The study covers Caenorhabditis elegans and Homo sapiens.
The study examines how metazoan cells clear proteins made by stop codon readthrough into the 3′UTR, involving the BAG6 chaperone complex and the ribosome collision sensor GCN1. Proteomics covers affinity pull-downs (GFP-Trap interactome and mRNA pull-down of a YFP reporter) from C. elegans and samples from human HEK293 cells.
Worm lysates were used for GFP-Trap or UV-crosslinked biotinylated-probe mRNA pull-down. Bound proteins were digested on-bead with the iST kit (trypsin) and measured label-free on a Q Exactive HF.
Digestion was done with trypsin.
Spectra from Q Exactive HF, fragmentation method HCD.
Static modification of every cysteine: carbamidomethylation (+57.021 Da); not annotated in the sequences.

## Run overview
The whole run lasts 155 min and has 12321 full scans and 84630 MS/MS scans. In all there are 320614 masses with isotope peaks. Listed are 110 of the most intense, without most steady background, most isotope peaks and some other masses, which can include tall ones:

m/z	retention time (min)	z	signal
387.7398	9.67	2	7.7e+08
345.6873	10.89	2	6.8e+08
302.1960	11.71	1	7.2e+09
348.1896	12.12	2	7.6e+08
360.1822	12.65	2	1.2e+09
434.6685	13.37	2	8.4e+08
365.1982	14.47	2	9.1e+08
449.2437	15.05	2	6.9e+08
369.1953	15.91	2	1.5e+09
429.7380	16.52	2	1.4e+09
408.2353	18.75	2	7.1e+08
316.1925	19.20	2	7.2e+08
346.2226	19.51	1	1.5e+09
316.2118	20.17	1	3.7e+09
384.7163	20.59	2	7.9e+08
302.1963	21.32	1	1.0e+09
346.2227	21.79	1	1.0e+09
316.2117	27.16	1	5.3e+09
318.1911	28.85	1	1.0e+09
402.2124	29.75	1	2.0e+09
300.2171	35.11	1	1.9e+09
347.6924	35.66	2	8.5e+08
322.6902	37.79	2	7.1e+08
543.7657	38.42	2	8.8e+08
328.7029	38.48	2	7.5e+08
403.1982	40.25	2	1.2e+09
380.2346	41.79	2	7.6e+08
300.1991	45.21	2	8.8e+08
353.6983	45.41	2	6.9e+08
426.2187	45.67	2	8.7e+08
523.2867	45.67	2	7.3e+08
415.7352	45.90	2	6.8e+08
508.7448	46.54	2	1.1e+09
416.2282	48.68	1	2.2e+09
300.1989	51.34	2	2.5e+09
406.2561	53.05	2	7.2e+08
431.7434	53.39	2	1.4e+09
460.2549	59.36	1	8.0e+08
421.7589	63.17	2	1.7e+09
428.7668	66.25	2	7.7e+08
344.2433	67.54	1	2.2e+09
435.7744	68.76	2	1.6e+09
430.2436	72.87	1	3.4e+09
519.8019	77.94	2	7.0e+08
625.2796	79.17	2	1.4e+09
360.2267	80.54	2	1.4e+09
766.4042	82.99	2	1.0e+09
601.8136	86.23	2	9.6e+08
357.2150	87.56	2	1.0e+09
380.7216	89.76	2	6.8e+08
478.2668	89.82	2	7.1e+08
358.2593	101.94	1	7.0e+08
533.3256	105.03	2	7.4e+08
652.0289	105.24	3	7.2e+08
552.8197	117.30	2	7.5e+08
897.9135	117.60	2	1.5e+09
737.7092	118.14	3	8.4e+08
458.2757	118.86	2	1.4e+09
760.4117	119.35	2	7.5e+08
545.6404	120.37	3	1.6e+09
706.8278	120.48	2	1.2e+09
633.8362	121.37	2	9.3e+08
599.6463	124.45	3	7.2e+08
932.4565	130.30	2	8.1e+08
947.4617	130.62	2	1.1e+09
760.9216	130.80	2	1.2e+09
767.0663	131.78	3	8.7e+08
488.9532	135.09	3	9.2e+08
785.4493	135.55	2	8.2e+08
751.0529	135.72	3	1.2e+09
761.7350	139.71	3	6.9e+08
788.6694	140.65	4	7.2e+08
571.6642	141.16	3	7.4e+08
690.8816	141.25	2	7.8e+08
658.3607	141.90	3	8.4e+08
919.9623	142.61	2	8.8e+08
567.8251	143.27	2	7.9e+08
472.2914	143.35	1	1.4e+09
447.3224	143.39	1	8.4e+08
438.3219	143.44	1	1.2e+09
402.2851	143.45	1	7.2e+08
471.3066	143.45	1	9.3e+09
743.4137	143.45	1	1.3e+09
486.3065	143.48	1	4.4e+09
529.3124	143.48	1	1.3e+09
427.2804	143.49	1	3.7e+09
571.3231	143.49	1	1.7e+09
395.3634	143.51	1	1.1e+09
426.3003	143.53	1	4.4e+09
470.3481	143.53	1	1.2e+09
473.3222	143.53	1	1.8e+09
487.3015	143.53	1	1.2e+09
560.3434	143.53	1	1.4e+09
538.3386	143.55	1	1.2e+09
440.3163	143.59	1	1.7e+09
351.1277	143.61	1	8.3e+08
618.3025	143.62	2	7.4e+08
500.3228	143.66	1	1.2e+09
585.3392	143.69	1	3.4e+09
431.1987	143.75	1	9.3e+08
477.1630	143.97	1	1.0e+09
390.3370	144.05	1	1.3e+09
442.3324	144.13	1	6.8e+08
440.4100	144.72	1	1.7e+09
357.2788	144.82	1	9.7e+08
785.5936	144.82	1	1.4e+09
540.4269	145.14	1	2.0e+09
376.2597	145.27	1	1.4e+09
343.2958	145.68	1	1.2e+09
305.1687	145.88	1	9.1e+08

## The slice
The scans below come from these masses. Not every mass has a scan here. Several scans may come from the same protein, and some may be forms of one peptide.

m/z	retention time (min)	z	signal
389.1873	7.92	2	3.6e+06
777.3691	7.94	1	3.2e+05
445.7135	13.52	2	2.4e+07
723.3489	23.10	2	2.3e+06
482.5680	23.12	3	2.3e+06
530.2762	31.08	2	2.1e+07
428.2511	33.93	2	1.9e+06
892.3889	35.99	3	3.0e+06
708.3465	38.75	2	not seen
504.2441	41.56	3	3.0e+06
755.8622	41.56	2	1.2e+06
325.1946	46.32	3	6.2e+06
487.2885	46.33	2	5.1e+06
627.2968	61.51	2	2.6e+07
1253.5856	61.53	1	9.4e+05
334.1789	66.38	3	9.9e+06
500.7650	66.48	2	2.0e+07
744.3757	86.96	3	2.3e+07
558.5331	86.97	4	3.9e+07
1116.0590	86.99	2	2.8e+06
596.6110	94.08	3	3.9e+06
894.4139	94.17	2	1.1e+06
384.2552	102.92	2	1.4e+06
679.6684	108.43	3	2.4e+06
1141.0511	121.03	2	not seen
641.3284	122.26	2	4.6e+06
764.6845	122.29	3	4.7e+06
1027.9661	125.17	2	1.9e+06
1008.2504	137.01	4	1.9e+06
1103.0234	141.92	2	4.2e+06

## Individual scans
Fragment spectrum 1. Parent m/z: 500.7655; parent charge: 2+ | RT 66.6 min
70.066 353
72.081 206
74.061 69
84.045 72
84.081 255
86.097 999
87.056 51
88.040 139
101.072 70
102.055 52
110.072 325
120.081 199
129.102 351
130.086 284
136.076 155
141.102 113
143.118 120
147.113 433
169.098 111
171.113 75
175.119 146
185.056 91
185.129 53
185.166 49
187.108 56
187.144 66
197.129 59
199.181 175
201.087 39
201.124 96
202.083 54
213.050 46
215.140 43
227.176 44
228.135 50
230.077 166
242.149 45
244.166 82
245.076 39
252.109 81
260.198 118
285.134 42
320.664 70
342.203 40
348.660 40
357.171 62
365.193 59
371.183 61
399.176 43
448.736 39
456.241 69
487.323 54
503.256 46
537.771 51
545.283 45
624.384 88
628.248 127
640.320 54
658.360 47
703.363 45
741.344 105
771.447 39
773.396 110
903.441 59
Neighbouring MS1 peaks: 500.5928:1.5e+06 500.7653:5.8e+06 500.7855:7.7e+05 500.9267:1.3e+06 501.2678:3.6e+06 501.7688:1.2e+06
Top candidate: DNFHNLLK [almost certain]
Peak labels:
  147.113 y1
  260.198 y2
  487.323 y4
  244.166 y4++
  624.384 y5
  771.447 y6
  230.077 b2
  628.248 b5
  129.102 y1-H2O
  130.086 y1-NH3
  213.050 b2-NH3
  88.040 a1
  202.083 a2
  199.181 internal-LL-CO
  227.176 internal-LL
  228.135 internal-NL
  252.109 internal-HN
  285.134 internal-FH
  365.193 internal-HNL
  399.176 internal-NFH
  84.081 imm. K-NH3
  86.097 imm. L/I
  87.056 imm. N
  110.072 imm. H
  120.081 imm. F

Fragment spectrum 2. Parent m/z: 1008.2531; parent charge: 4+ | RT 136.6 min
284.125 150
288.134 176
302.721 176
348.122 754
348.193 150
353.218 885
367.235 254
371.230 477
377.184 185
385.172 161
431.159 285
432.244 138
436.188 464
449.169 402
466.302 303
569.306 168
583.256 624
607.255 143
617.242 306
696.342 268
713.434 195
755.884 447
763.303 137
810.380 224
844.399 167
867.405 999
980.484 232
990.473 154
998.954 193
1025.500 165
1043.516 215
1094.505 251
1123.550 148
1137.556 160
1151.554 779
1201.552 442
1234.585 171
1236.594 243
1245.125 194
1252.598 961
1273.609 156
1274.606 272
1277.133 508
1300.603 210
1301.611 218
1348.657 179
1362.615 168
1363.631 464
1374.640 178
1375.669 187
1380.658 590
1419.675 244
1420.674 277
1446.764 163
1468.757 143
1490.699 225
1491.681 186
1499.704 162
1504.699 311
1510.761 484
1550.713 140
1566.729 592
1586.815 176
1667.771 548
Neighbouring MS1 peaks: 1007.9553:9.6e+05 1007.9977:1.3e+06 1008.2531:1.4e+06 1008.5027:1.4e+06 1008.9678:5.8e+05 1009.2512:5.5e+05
Top candidate: AVVTITTDTEDSEIPQRTEVGSSTPLVDEIM[Oxidation]QHADVK as its M+2 isotope [highly likely]
Peak labels:
  432.244 y4
  569.306 y5
  844.399 y7
  1201.552 y10
  1300.603 y11
  1510.761 y13
  755.884 y13++
  1277.133 y23++
  371.230 b4
  1362.615 b13
  1137.556 y10-CH4SO
  1446.764 y13-CH4SO
  1490.699 y27-NH3++
  353.218 b4-H2O
  466.302 b5-H2O
  1301.611 y11 M+1

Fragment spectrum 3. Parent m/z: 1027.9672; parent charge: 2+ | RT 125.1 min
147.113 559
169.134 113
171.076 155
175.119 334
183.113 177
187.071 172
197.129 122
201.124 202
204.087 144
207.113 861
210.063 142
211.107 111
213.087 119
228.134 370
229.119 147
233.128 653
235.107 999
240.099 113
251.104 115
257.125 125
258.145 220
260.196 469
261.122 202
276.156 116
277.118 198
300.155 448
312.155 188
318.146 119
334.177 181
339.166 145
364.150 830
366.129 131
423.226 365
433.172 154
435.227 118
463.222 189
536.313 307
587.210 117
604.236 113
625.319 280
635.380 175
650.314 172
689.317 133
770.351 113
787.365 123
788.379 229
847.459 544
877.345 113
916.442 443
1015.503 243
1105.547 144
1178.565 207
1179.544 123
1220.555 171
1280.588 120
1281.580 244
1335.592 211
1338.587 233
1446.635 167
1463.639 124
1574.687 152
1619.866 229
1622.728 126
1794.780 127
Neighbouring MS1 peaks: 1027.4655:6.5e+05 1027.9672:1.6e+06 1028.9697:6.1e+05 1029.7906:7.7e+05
Top candidate: PYGDGNLCYVGAYSYDLK [almost certain]
Peak labels:
  147.113 y1
  260.196 y2
  625.319 y5
  788.379 y6
  916.442 y8
  1015.503 y9
  1178.565 y10
  1338.587 y11
  1622.728 y14
  1794.780 y16
  261.122 b2
  318.146 b3
  433.172 b4
  604.236 b6
  877.345 b8
  587.210 b6-NH3
  233.128 a2
  228.134 internal-VGA
  366.129 internal-SYD

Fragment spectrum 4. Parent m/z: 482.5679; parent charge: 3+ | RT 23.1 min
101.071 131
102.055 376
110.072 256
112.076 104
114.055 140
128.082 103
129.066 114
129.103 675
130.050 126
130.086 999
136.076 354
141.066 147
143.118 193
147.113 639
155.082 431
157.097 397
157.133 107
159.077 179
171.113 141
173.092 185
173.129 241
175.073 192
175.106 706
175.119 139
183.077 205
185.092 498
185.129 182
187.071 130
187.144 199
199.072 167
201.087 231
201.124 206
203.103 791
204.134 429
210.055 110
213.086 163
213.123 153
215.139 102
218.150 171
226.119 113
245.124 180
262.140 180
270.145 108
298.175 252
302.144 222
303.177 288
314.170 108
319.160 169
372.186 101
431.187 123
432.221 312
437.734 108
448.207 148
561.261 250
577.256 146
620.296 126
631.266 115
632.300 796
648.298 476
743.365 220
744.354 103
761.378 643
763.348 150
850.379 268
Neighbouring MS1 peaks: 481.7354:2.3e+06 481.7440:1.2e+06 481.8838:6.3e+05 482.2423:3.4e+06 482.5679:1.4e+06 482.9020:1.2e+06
Top candidate: EAENQLREEEAK [highly likely]
Peak labels:
  147.113 y1
  218.150 y2
  761.378 y6
  437.734 y7++
  201.087 b2
  129.103 y1-H2O
  130.086 y1-NH3
  201.124 y2-NH3
  743.365 y6-H2O
  744.354 y6-NH3
  372.186 y6-H2O++
  183.077 b2-H2O
  102.055 a1
  173.092 a2
  101.071 imm. Q

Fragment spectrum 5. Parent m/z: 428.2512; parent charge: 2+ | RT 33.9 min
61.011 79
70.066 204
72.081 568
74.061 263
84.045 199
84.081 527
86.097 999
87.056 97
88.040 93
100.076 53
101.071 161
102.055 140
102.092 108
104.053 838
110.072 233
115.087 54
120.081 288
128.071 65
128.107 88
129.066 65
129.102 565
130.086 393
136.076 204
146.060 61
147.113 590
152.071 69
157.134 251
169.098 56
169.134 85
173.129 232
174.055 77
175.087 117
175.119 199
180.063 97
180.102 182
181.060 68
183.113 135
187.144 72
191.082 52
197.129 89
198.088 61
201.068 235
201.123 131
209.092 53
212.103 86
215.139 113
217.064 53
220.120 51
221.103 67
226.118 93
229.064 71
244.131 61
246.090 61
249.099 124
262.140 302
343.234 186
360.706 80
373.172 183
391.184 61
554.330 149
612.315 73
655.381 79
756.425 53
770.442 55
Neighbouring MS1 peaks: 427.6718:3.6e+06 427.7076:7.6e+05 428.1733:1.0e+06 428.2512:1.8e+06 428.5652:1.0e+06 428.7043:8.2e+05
Top candidate: VTTPNPVK [almost certain]
Peak labels:
  147.113 y1
  343.234 y3
  554.330 y5
  655.381 y6
  756.425 y7
  201.123 b2
  129.102 y1-H2O
  130.086 y1-NH3
  183.113 b2-H2O
  173.129 a2
  70.066 imm. P
  72.081 imm. V
  74.061 imm. T
  84.081 imm. K-NH3
  87.056 imm. N

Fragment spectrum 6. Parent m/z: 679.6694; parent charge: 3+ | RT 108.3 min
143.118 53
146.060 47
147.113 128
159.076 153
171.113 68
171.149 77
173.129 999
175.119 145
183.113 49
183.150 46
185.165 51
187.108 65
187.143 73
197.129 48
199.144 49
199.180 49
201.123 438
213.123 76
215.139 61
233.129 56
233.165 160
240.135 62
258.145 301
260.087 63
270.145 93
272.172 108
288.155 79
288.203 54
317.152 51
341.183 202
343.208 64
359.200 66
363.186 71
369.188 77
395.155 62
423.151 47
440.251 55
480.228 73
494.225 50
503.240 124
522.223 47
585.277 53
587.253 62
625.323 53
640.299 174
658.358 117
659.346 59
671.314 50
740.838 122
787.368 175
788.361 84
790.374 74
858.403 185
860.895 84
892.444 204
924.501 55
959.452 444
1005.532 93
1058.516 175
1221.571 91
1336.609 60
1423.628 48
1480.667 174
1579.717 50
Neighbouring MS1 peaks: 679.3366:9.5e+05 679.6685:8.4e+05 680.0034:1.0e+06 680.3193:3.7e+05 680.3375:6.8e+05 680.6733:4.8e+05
Top candidate: TVSAVVGSDYVTAFHCAPR [almost certain]
Peak labels:
  175.119 y1
  272.172 y2
  343.208 y3
  503.240 y4
  640.299 y5
  787.368 y6
  858.403 y7
  959.452 y8
  480.228 y8++
  1058.516 y9
  1221.571 y10
  1336.609 y11
  1423.628 y12
  1480.667 y13
  740.838 y13++
  1579.717 y14
  790.374 y14++
  201.123 b2
  288.155 b3
  183.113 b2-H2O
  270.145 b3-H2O
  341.183 b4-H2O
  440.251 b5-H2O
  173.129 a2
  143.118 internal-AV-CO
  159.076 internal-SA
  171.113 internal-AV
  171.149 internal-VV-CO
  187.108 internal-VS
  199.144 internal-VV
  240.135 internal-VSA-H2O
  258.145 internal-VSA
  260.087 internal-GSD
  423.151 internal-GSDY

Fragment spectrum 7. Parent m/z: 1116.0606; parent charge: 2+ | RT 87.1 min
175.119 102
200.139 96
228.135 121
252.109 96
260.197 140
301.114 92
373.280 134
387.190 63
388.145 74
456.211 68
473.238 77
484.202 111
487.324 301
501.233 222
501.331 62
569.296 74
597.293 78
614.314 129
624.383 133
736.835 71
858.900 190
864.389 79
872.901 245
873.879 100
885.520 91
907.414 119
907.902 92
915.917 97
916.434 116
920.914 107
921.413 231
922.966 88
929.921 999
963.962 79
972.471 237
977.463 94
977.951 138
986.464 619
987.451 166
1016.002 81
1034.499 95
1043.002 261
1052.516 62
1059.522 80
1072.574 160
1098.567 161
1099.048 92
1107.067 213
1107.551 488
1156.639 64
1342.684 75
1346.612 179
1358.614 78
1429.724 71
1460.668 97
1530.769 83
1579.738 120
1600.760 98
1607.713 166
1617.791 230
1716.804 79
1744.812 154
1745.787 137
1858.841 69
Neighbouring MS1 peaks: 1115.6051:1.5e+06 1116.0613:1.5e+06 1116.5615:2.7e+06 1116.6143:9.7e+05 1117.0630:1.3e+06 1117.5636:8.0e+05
Against scan 1, the neutral mass is about 1230.59 Da heavier. Shared peaks include scan 1's y2, y4 and y5. Shifted by that mass: that scan's b2 to 1460.668 (b14 here), b5 to 1858.841 (b17 here).
Top candidate: LSGENISTSGERDNFHNLLK [almost certain]
Peak labels:
  260.197 y2
  373.280 y3
  487.324 y4
  624.383 y5
  1156.639 y9
  1342.684 y11
  1429.724 y12
  1530.769 y13
  1617.791 y14
  922.966 y16++
  1016.002 y18++
  1059.522 y19++
  387.190 b4
  501.233 b5
  614.314 b6
  1346.612 b13
  1460.668 b14
  1607.713 b15
  1744.812 b16
  872.901 b16++
  1858.841 b17
  929.921 b17++
  986.464 b18++
  1043.002 b19++
  1600.760 y14-NH3
  484.202 b5-NH3
  597.293 b6-NH3
  864.389 b16-NH3++
  920.914 b17-H2O++
  921.413 b17-NH3++
  977.463 b18-H2O++
  977.951 b18-NH3++
  1034.499 b19-NH3++
  473.238 a5
  1579.738 a15
  1716.804 a16
  1107.067 p-H2O++
  1107.551 p-NH3++
  200.139 internal-NI-CO
  228.135 internal-NI
  252.109 internal-HN
  301.114 internal-GEN
  388.145 internal-SGEN

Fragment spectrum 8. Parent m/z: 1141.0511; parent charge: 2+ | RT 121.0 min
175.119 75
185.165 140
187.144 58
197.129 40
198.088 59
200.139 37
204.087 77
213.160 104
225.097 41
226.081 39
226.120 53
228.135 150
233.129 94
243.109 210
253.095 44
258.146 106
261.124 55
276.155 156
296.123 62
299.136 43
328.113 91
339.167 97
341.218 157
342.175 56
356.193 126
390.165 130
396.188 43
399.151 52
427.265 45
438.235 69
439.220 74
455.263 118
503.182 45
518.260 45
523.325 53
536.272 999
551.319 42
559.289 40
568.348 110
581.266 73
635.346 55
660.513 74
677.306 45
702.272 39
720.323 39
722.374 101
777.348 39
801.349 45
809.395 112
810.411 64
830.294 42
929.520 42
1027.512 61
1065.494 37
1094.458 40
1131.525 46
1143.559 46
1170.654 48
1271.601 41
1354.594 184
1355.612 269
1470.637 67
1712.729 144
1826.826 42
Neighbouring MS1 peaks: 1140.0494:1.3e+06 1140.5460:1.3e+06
Top candidate: LVQNLGNADPDDAFSSVPYEK as its M+2 isotope [more likely than not]; or LVQNLGN[Deamidated]ADPDDAFSSVPYEK as its M+1 isotope [less likely]
Deamidation and a 13C precursor both add about 1 Da.
Peak labels, assuming the first:
  276.155 y2
  439.220 y3
  536.272 y4
  635.346 y5
  722.374 y6
  809.395 y7
  1027.512 y9
  213.160 b2
  341.218 b3
  455.263 b4
  568.348 b5
  258.146 y2-H2O
  518.260 y4-H2O
  438.235 b4-NH3
  551.319 b5-NH3
  185.165 a2
  427.265 a4
  1131.525 p-NH3++
  197.129 internal-VP
  200.139 internal-VQ-CO
  228.135 internal-VQ
  233.129 internal-PY-CO
  243.109 internal-QN
  261.124 internal-PY
  328.113 internal-DPD
  342.175 internal-VQN
  356.193 internal-QNL
  390.165 internal-PYE
  399.151 internal-ADPD

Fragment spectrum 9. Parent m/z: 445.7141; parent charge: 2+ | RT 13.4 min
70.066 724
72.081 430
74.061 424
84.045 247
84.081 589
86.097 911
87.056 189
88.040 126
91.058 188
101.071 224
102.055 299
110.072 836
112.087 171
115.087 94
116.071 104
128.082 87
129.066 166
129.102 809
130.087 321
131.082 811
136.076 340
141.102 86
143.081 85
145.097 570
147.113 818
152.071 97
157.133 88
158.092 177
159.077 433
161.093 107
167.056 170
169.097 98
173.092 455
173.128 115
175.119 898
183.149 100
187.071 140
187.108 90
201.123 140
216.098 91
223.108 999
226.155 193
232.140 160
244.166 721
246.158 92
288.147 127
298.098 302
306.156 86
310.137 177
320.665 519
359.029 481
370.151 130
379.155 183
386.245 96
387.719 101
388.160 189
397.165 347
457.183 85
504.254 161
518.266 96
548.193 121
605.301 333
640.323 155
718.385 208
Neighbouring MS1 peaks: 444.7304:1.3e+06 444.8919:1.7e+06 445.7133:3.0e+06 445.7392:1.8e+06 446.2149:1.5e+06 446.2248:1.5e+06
Top candidate: SYHCVPK [almost certain]
Peak labels:
  147.113 y1
  244.166 y2
  640.323 y5
  320.665 y5++
  388.160 b3
  548.193 b4
  129.102 y1-H2O
  130.087 y1-NH3
  226.155 y2-H2O
  370.151 b3-H2O
  223.108 a2
  397.165 internal-HCV
  70.066 imm. P
  72.081 imm. V
  84.081 imm. K-NH3
  110.072 imm. H
  136.076 imm. Y

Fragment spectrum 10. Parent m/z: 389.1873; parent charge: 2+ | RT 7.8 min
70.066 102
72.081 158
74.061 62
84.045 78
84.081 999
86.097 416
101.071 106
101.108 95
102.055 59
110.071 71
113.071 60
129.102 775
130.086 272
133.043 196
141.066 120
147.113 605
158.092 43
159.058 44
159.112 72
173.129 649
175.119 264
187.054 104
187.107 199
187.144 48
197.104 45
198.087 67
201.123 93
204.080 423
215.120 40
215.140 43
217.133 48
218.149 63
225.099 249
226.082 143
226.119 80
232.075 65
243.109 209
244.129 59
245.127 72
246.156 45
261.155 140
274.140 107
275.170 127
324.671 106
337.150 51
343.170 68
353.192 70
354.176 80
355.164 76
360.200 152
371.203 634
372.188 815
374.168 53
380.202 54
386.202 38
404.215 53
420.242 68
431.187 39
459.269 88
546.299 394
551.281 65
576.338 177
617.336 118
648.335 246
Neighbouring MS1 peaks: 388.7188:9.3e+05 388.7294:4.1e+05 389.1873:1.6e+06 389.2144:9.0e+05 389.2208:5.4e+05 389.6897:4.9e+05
Top candidate: CASVNAR [almost certain]
Peak labels:
  175.119 y1
  246.156 y2
  360.200 y3
  459.269 y4
  546.299 y5
  617.336 y6
  232.075 b2
  158.092 y1-NH3
  343.170 y3-NH3
  133.043 a1
  204.080 a2
  72.081 imm. V

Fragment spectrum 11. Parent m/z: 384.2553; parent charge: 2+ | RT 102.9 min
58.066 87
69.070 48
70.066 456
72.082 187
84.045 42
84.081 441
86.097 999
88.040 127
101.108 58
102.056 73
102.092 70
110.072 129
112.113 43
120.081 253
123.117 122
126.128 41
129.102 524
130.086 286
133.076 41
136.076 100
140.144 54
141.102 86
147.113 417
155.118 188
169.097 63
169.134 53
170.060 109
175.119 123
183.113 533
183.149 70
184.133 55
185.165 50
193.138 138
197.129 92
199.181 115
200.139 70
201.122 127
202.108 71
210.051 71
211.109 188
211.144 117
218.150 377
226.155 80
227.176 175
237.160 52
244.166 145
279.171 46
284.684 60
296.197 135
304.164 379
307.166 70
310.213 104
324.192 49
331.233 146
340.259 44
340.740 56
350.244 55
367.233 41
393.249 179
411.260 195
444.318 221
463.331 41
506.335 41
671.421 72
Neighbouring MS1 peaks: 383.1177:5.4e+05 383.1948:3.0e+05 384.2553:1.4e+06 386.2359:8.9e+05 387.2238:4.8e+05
Top candidate: no peptide assigned

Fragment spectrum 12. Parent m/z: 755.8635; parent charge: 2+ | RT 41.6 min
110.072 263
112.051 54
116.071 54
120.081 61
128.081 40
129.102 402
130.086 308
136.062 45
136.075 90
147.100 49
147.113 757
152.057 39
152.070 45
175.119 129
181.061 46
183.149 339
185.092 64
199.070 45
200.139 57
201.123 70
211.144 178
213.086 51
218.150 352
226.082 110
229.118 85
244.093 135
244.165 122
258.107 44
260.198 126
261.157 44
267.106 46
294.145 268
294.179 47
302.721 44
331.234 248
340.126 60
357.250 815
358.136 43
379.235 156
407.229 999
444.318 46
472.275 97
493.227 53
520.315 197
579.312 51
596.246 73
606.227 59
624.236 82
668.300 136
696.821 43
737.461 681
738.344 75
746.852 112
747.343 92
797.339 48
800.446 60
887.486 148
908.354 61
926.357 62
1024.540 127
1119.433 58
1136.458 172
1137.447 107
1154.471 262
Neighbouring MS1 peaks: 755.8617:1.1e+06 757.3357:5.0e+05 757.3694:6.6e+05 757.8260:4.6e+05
Top candidate: ENNEHSNTLDPIK [almost certain]
Peak labels:
  147.113 y1
  260.198 y2
  357.250 y3
  472.275 y4
  800.446 y7
  887.486 y8
  1024.540 y9
  244.093 b2
  358.136 b3
  624.236 b5
  926.357 b8
  1154.471 b10
  129.102 y1-H2O
  130.086 y1-NH3
  226.082 b2-H2O
  340.126 b3-H2O
  606.227 b5-H2O
  908.354 b8-H2O
  1136.458 b10-H2O
  1137.447 b10-NH3
  596.246 a5
  746.852 p-H2O++
  747.343 p-NH3++
  183.149 internal-PI-CO
  185.092 internal-DP-CO
  201.123 internal-LD-CO
  211.144 internal-PI
  213.086 internal-DP
  229.118 internal-LD
  267.106 internal-EH
  110.072 imm. H

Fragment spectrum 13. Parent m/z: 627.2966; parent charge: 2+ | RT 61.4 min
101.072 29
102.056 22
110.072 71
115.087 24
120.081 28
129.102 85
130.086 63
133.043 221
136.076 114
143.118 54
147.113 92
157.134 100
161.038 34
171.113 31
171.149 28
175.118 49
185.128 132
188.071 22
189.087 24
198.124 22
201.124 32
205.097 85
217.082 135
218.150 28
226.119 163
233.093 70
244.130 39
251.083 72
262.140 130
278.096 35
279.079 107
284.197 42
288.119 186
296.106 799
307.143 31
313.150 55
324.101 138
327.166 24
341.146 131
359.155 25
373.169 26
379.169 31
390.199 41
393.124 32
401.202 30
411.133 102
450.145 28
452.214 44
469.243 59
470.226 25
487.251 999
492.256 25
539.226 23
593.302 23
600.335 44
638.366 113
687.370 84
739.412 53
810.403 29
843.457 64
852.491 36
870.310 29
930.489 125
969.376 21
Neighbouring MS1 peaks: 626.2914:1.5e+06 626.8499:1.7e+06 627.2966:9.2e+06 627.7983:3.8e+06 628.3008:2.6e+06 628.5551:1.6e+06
Top candidate: CYSGVSIPQDK [almost certain]
Peak labels:
  147.113 y1
  262.140 y2
  390.199 y3
  487.251 y4
  600.335 y5
  687.370 y6
  843.457 y8
  930.489 y9
  324.101 b2
  411.133 b3
  129.102 y1-H2O
  130.086 y1-NH3
  244.130 y2-H2O
  373.169 y3-NH3
  469.243 y4-H2O
  470.226 y4-NH3
  393.124 b3-H2O
  450.145 b4-H2O
  133.043 a1
  296.106 a2
  198.124 internal-PQ-CO
  201.124 internal-SI
  226.119 internal-PQ
  341.146 internal-PQD
  101.072 imm. Q
  136.076 imm. Y

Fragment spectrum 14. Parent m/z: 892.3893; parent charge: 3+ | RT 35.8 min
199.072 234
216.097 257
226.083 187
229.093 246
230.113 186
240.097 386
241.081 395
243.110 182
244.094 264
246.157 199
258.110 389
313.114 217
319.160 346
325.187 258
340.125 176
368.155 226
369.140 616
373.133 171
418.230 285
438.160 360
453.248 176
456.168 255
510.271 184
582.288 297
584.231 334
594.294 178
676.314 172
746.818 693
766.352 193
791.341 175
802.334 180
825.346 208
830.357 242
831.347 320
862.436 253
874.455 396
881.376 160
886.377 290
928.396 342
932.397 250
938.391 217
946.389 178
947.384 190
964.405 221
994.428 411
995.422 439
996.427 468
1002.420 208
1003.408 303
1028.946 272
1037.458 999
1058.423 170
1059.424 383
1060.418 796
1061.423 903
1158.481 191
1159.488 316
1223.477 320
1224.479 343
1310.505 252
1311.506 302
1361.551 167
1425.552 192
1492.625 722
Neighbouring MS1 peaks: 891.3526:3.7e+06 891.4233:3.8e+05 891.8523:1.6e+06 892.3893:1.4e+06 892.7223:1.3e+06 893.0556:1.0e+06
Top candidate: QEQSEPLNQEPSNEHHDEEVGDK [highly likely]
Peak labels:
  319.160 y3
  418.230 y4
  676.314 y6
  791.341 y7
  928.396 y8
  1492.625 y13
  746.818 y13++
  932.397 y16++
  1037.458 y18++
  258.110 b2
  802.334 y14-H2O++
  1028.946 y18-NH3++
  240.097 b2-H2O
  241.081 b2-NH3
  368.155 b3-H2O
  369.140 b3-NH3
  456.168 b4-NH3
  584.231 b5-H2O
  230.113 a2
  886.377 p-H2O+++
  325.187 internal-PLN
  453.248 internal-PLNQ
  582.288 internal-PLNQE

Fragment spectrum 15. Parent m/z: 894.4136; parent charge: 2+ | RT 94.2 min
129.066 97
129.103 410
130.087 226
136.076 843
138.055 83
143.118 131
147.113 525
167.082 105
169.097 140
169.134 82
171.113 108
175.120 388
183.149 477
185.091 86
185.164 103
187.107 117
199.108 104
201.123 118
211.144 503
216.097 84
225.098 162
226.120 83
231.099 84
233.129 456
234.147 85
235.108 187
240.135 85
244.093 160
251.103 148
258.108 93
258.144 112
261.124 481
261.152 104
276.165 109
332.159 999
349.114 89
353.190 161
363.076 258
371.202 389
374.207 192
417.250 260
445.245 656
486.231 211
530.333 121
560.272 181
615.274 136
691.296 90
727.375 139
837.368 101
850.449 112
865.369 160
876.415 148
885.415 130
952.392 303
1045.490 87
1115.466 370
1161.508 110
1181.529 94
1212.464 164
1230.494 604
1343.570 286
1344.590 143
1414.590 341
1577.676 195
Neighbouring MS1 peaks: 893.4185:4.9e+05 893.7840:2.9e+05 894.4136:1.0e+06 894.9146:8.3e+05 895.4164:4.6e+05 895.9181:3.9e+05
Top candidate: LPYAIDYSSYEDHSK [almost certain]
Peak labels:
  147.113 y1
  234.147 y2
  371.202 y3
  486.231 y4
  615.274 y5
  865.369 y7
  952.392 y8
  1115.466 y9
  1230.494 y10
  1343.570 y11
  1577.676 y13
  211.144 b2
  374.207 b3
  445.245 b4
  129.103 y1-H2O
  130.087 y1-NH3
  353.190 y3-H2O
  183.149 a2
  417.250 a4
  885.415 p-H2O++
  225.098 internal-HS
  233.129 internal-PY-CO
  235.108 internal-YA
  251.103 internal-YS
  261.124 internal-PY
  332.159 internal-PYA
  560.272 internal-PYAID
  136.076 imm. Y

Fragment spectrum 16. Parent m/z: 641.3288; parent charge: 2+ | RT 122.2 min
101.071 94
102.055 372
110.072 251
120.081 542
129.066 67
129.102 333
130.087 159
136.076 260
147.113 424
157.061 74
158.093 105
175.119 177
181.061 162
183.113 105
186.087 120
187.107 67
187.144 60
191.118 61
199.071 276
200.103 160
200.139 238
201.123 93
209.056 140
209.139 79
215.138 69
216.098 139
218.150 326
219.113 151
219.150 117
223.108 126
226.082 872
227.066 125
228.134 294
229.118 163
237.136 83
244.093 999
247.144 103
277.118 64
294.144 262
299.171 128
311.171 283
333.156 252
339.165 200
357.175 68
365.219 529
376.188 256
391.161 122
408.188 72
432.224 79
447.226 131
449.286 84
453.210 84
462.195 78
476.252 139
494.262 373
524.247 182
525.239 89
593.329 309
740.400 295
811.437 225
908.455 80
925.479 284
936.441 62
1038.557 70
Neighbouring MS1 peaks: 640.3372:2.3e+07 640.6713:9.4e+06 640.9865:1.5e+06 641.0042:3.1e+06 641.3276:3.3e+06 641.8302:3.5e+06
Top candidate: ENINAFVEFAK [almost certain]
Peak labels:
  147.113 y1
  218.150 y2
  365.219 y3
  494.262 y4
  593.329 y5
  740.400 y6
  811.437 y7
  925.479 y8
  1038.557 y9
  244.093 b2
  357.175 b3
  129.102 y1-H2O
  130.087 y1-NH3
  200.139 y2-H2O
  201.123 y2-NH3
  476.252 y4-H2O
  908.455 y8-NH3
  226.082 b2-H2O
  227.066 b2-NH3
  339.165 b3-H2O
  453.210 b4-H2O
  524.247 b5-H2O
  102.055 a1
  216.098 a2
  158.093 internal-NA-CO
  186.087 internal-NA
  191.118 internal-AF-CO
  219.113 internal-AF
  219.150 internal-FV-CO
  228.134 internal-NI
  229.118 internal-VE
  247.144 internal-FV
  277.118 internal-EF
  299.171 internal-INA
  333.156 internal-NAF
  376.188 internal-FVE
  432.224 internal-NAFV
  447.226 internal-AFVE
  120.081 imm. F

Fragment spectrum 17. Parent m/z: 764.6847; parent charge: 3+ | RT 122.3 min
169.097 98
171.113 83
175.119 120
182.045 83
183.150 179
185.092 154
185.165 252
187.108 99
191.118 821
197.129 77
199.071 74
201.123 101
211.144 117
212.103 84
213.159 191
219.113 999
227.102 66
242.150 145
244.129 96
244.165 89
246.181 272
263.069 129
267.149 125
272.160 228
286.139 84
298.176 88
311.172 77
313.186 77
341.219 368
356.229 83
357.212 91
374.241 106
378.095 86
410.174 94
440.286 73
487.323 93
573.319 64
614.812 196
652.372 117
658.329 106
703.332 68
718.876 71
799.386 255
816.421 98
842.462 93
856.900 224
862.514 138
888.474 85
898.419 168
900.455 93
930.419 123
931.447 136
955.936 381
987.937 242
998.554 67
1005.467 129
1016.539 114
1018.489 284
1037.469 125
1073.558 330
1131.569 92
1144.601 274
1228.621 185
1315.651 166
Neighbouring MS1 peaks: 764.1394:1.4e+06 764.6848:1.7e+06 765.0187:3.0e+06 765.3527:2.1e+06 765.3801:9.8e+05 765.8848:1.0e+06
Top candidate: unidentified
Several fragments fit a peptide of similar m/z: IVSPLSDLNEEVGR (2+), giving y1 175.119, b2 213.159, y6 703.332, y7 816.421, y8 931.447, y10 1131.569, y11 1228.621, y12 1315.651

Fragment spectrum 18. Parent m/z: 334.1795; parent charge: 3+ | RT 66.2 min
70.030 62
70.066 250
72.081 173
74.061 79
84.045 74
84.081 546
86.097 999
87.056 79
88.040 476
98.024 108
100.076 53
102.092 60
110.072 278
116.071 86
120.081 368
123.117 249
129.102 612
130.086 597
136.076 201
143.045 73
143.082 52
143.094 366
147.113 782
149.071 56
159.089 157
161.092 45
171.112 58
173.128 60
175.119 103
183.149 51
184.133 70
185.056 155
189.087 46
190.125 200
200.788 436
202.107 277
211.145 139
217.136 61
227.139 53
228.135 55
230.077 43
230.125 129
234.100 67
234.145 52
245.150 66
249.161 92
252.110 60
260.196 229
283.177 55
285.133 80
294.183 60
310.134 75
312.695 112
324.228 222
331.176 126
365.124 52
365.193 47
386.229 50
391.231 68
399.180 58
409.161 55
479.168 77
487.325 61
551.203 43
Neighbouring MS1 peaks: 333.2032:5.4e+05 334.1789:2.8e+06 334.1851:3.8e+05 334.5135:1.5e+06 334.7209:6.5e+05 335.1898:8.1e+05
Same neutral mass as scan 1, in a different charge state and at about the same time. Recurring here: that scan's b2, y1, y2 and y4.
Top candidate: DNFHNLLK [almost certain]
Peak labels:
  147.113 y1
  74.061 y1++
  260.196 y2
  487.325 y4
  312.695 y5++
  386.229 y6++
  230.077 b2
  129.102 y1-H2O
  130.086 y1-NH3
  88.040 a1
  365.193 internal-HNL
  399.180 internal-NFH
  84.081 imm. K-NH3
  86.097 imm. L/I
  87.056 imm. N
  110.072 imm. H
  120.081 imm. F

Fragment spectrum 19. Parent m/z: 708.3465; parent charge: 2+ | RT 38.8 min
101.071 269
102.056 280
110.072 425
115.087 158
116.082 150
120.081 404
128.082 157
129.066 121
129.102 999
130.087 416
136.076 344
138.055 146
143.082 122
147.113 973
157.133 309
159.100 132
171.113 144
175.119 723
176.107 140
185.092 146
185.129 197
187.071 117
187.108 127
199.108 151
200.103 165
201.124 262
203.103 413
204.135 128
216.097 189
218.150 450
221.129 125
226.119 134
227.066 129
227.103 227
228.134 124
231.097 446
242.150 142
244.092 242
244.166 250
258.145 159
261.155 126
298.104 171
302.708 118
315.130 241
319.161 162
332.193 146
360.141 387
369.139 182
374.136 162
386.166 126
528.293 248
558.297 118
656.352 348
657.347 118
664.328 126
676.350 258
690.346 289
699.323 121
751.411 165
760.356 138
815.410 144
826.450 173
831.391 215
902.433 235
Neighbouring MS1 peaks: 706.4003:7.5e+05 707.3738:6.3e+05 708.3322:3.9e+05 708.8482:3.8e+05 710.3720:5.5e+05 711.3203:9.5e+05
Top candidate: TEELQHM[Oxidation]ALEAK [about even]
Peak labels:
  147.113 y1
  218.150 y2
  815.410 y7
  231.097 b2
  360.141 b3
  129.102 y1-H2O
  130.087 y1-NH3
  201.124 y2-NH3
  751.411 y7-CH4SO
  203.103 a2
  676.350 p-CH4SO++
  101.071 imm. Q
  102.056 imm. E
  110.072 imm. H

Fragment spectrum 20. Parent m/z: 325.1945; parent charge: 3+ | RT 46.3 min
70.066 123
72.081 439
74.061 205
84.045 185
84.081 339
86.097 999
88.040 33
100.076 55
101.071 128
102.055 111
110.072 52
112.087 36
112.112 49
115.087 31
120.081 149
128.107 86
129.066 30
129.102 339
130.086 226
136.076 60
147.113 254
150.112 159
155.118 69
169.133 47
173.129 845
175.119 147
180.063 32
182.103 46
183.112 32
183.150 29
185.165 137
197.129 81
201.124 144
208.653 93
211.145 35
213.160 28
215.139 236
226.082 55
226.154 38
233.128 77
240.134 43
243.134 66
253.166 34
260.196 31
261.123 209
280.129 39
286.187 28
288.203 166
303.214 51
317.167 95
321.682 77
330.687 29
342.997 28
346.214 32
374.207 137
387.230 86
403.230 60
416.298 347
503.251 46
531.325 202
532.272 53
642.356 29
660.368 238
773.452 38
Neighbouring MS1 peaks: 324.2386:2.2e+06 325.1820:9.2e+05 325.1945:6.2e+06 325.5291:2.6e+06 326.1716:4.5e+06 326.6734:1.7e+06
Top candidate: TVLEDIRK [almost certain]
Peak labels:
  147.113 y1
  74.061 y1++
  303.214 y2
  416.298 y3
  208.653 y3++
  531.325 y4
  660.368 y5
  330.687 y5++
  773.452 y6
  387.230 y6++
  201.124 b2
  129.102 y1-H2O
  130.086 y1-NH3
  286.187 y2-NH3
  642.356 y5-H2O
  321.682 y5-H2O++
  183.112 b2-H2O
  173.129 a2
  185.165 internal-VL-CO
  213.160 internal-VL
  215.139 internal-LE-CO
  243.134 internal-LE
  72.081 imm. V
  84.045 imm. E-H2O
  84.081 imm. K-NH3
  86.097 imm. L/I
  88.040 imm. D
  102.055 imm. E
  112.087 imm. R-NH3

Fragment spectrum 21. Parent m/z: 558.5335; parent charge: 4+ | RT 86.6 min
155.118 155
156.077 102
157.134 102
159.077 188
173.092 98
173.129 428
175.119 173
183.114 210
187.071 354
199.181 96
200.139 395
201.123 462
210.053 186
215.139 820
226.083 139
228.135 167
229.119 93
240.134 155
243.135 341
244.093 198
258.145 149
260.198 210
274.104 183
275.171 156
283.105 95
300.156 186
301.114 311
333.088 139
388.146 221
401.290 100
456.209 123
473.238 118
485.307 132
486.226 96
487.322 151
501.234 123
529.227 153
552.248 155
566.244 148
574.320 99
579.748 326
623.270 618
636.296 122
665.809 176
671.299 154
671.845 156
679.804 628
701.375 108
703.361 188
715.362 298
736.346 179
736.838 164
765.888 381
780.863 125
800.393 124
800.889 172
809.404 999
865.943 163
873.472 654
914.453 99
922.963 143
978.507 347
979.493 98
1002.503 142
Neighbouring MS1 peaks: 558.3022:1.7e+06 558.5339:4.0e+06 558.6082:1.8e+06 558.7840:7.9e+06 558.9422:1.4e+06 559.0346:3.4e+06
The same neutral mass as scan 7, in a different charge state and at about the same time. Recurring here: that scan's b5, y2, y4 and y16++.
Top candidate: LSGENISTSGERDNFHNLLK [almost certain]
Peak labels:
  260.198 y2
  487.322 y4
  671.845 y11++
  715.362 y12++
  765.888 y13++
  809.404 y14++
  865.943 y15++
  922.963 y16++
  201.123 b2
  258.145 b3
  501.234 b5
  800.393 y14-H2O++
  800.889 y14-NH3++
  914.453 y16-NH3++
  183.114 b2-H2O
  240.134 b3-H2O
  173.129 a2
  473.238 a5
  274.104 internal-SGE
  283.105 internal-GEN-H2O
  301.114 internal-GEN
  388.146 internal-SGEN

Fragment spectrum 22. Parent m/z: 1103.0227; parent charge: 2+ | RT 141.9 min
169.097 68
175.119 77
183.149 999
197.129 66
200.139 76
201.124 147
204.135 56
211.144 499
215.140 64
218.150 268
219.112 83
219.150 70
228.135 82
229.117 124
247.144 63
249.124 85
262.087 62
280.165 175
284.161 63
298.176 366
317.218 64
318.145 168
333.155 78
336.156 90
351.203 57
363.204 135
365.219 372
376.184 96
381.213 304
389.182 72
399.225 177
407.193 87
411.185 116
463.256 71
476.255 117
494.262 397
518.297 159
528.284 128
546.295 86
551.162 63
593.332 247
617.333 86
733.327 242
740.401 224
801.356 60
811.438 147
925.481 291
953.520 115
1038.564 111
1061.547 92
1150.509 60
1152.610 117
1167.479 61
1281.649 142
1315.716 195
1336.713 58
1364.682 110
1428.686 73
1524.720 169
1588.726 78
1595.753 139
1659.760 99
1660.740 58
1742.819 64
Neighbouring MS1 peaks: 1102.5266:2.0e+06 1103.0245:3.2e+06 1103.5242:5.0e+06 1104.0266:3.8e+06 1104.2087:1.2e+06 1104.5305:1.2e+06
Compared with scan 16, the neutral mass is about 923.39 Da heavier. Recurring here: that scan's y2, y3, y4, y5, y6, y7, y8 and y9. Shifted by that mass: scan 16's b2 to 1167.479 (b10 here).
Top candidate: PISTFACM[Oxidation]ENINAFVEFAK [almost certain]
Peak labels:
  218.150 y2
  365.219 y3
  494.262 y4
  593.332 y5
  740.401 y6
  811.438 y7
  925.481 y8
  1038.564 y9
  1152.610 y10
  1281.649 y11
  1428.686 y12
  1588.726 y13
  1659.760 y14
  211.144 b2
  298.176 b3
  399.225 b4
  546.295 b5
  617.333 b6
  1167.479 b10
  200.139 y2-H2O
  201.124 y2-NH3
  476.255 y4-H2O
  1364.682 y12-CH4SO
  1524.720 y13-CH4SO
  1595.753 y14-CH4SO
  1742.819 y15-CH4SO
  280.165 b3-H2O
  381.213 b4-H2O
  528.284 b5-H2O
  183.149 a2
  518.297 a5
  219.112 internal-FA
  219.150 internal-FV-CO
  228.135 internal-NI
  229.117 internal-VE
  247.144 internal-FV
  249.124 internal-TF
  318.145 internal-STF-H2O
  333.155 internal-NAF
  336.156 internal-STF
  407.193 internal-STFA
  551.162 internal-CM[Oxidation]EN

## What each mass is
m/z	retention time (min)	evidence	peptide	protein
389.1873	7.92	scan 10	CASVNAR	gfi-1
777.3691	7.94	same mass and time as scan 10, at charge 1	CASVNAR	gfi-1
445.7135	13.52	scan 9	SYHCVPK	gfi-1
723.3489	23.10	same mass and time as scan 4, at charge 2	EAENQLREEEAK	dcp-66
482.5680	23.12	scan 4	EAENQLREEEAK	dcp-66
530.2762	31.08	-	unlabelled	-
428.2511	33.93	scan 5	VTTPNPVK	ANK_REP_REGION domain-containing protein (A0A8S4SL88)
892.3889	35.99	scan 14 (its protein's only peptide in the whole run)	QEQSEPLNQEPSNEHHDEEVGDK	aat-3 (rests on one peptide)
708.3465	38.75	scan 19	TEELQHM[Oxidation]ALEAK (only a guess)	ANK_REP_REGION domain-containing protein (A0A8S4SL88), if the peptide is right
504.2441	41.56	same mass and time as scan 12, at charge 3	ENNEHSNTLDPIK	npp-23
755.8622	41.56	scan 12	ENNEHSNTLDPIK	npp-23
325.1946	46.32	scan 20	TVLEDIRK	uev-1
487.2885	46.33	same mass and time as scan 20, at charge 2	TVLEDIRK	uev-1
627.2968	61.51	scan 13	CYSGVSIPQDK	gfi-1
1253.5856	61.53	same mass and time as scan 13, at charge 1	CYSGVSIPQDK	gfi-1
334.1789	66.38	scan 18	DNFHNLLK	cpn-3
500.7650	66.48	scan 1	DNFHNLLK	cpn-3
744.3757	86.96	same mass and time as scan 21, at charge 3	LSGENISTSGERDNFHNLLK	cpn-3
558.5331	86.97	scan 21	LSGENISTSGERDNFHNLLK	cpn-3
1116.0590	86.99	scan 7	LSGENISTSGERDNFHNLLK	cpn-3
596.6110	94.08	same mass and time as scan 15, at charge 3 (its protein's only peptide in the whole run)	LPYAIDYSSYEDHSK	crn-6 (rests on one peptide)
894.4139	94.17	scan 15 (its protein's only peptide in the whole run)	LPYAIDYSSYEDHSK	crn-6 (rests on one peptide)
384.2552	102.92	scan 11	unlabelled	-
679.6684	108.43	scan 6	TVSAVVGSDYVTAFHCAPR	gfi-1
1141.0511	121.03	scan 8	LVQNLGNADPDDAFSSVPYEK as its M+2 isotope (uncertain)	ltah-1.1
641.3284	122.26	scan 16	ENINAFVEFAK	cpn-3
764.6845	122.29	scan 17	unlabelled	-
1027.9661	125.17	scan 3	PYGDGNLCYVGAYSYDLK	gfi-1
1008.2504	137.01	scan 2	AVVTITTDTEDSEIPQRTEVGSSTPLVDEIM[Oxidation]QHADVK as its M+2 isotope	npp-23
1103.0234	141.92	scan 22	PISTFACM[Oxidation]ENINAFVEFAK	cpn-3

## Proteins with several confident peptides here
- Scans 1, 7, 16, 18, 21 and 22: 4 peptides of Calponin-homology (CH) domain-containing protein (cpn-3, O01542). These scans cover residues 37-56 and 79-97 of its 142 residues.
- Scans 2 and 12: 2 peptides of WD_REPEATS_REGION domain-containing protein (npp-23, Q17872). These scans cover residues 2-38 and 199-211 of its 371 residues.
- Scans 3, 6, 9, 10 and 13: 5 peptides of ET module (gfi-1, Q94246). These scans cover residues 520-530, 738-756, 898-915, 1127-1133 and 1909-1915 of its 2153 residues.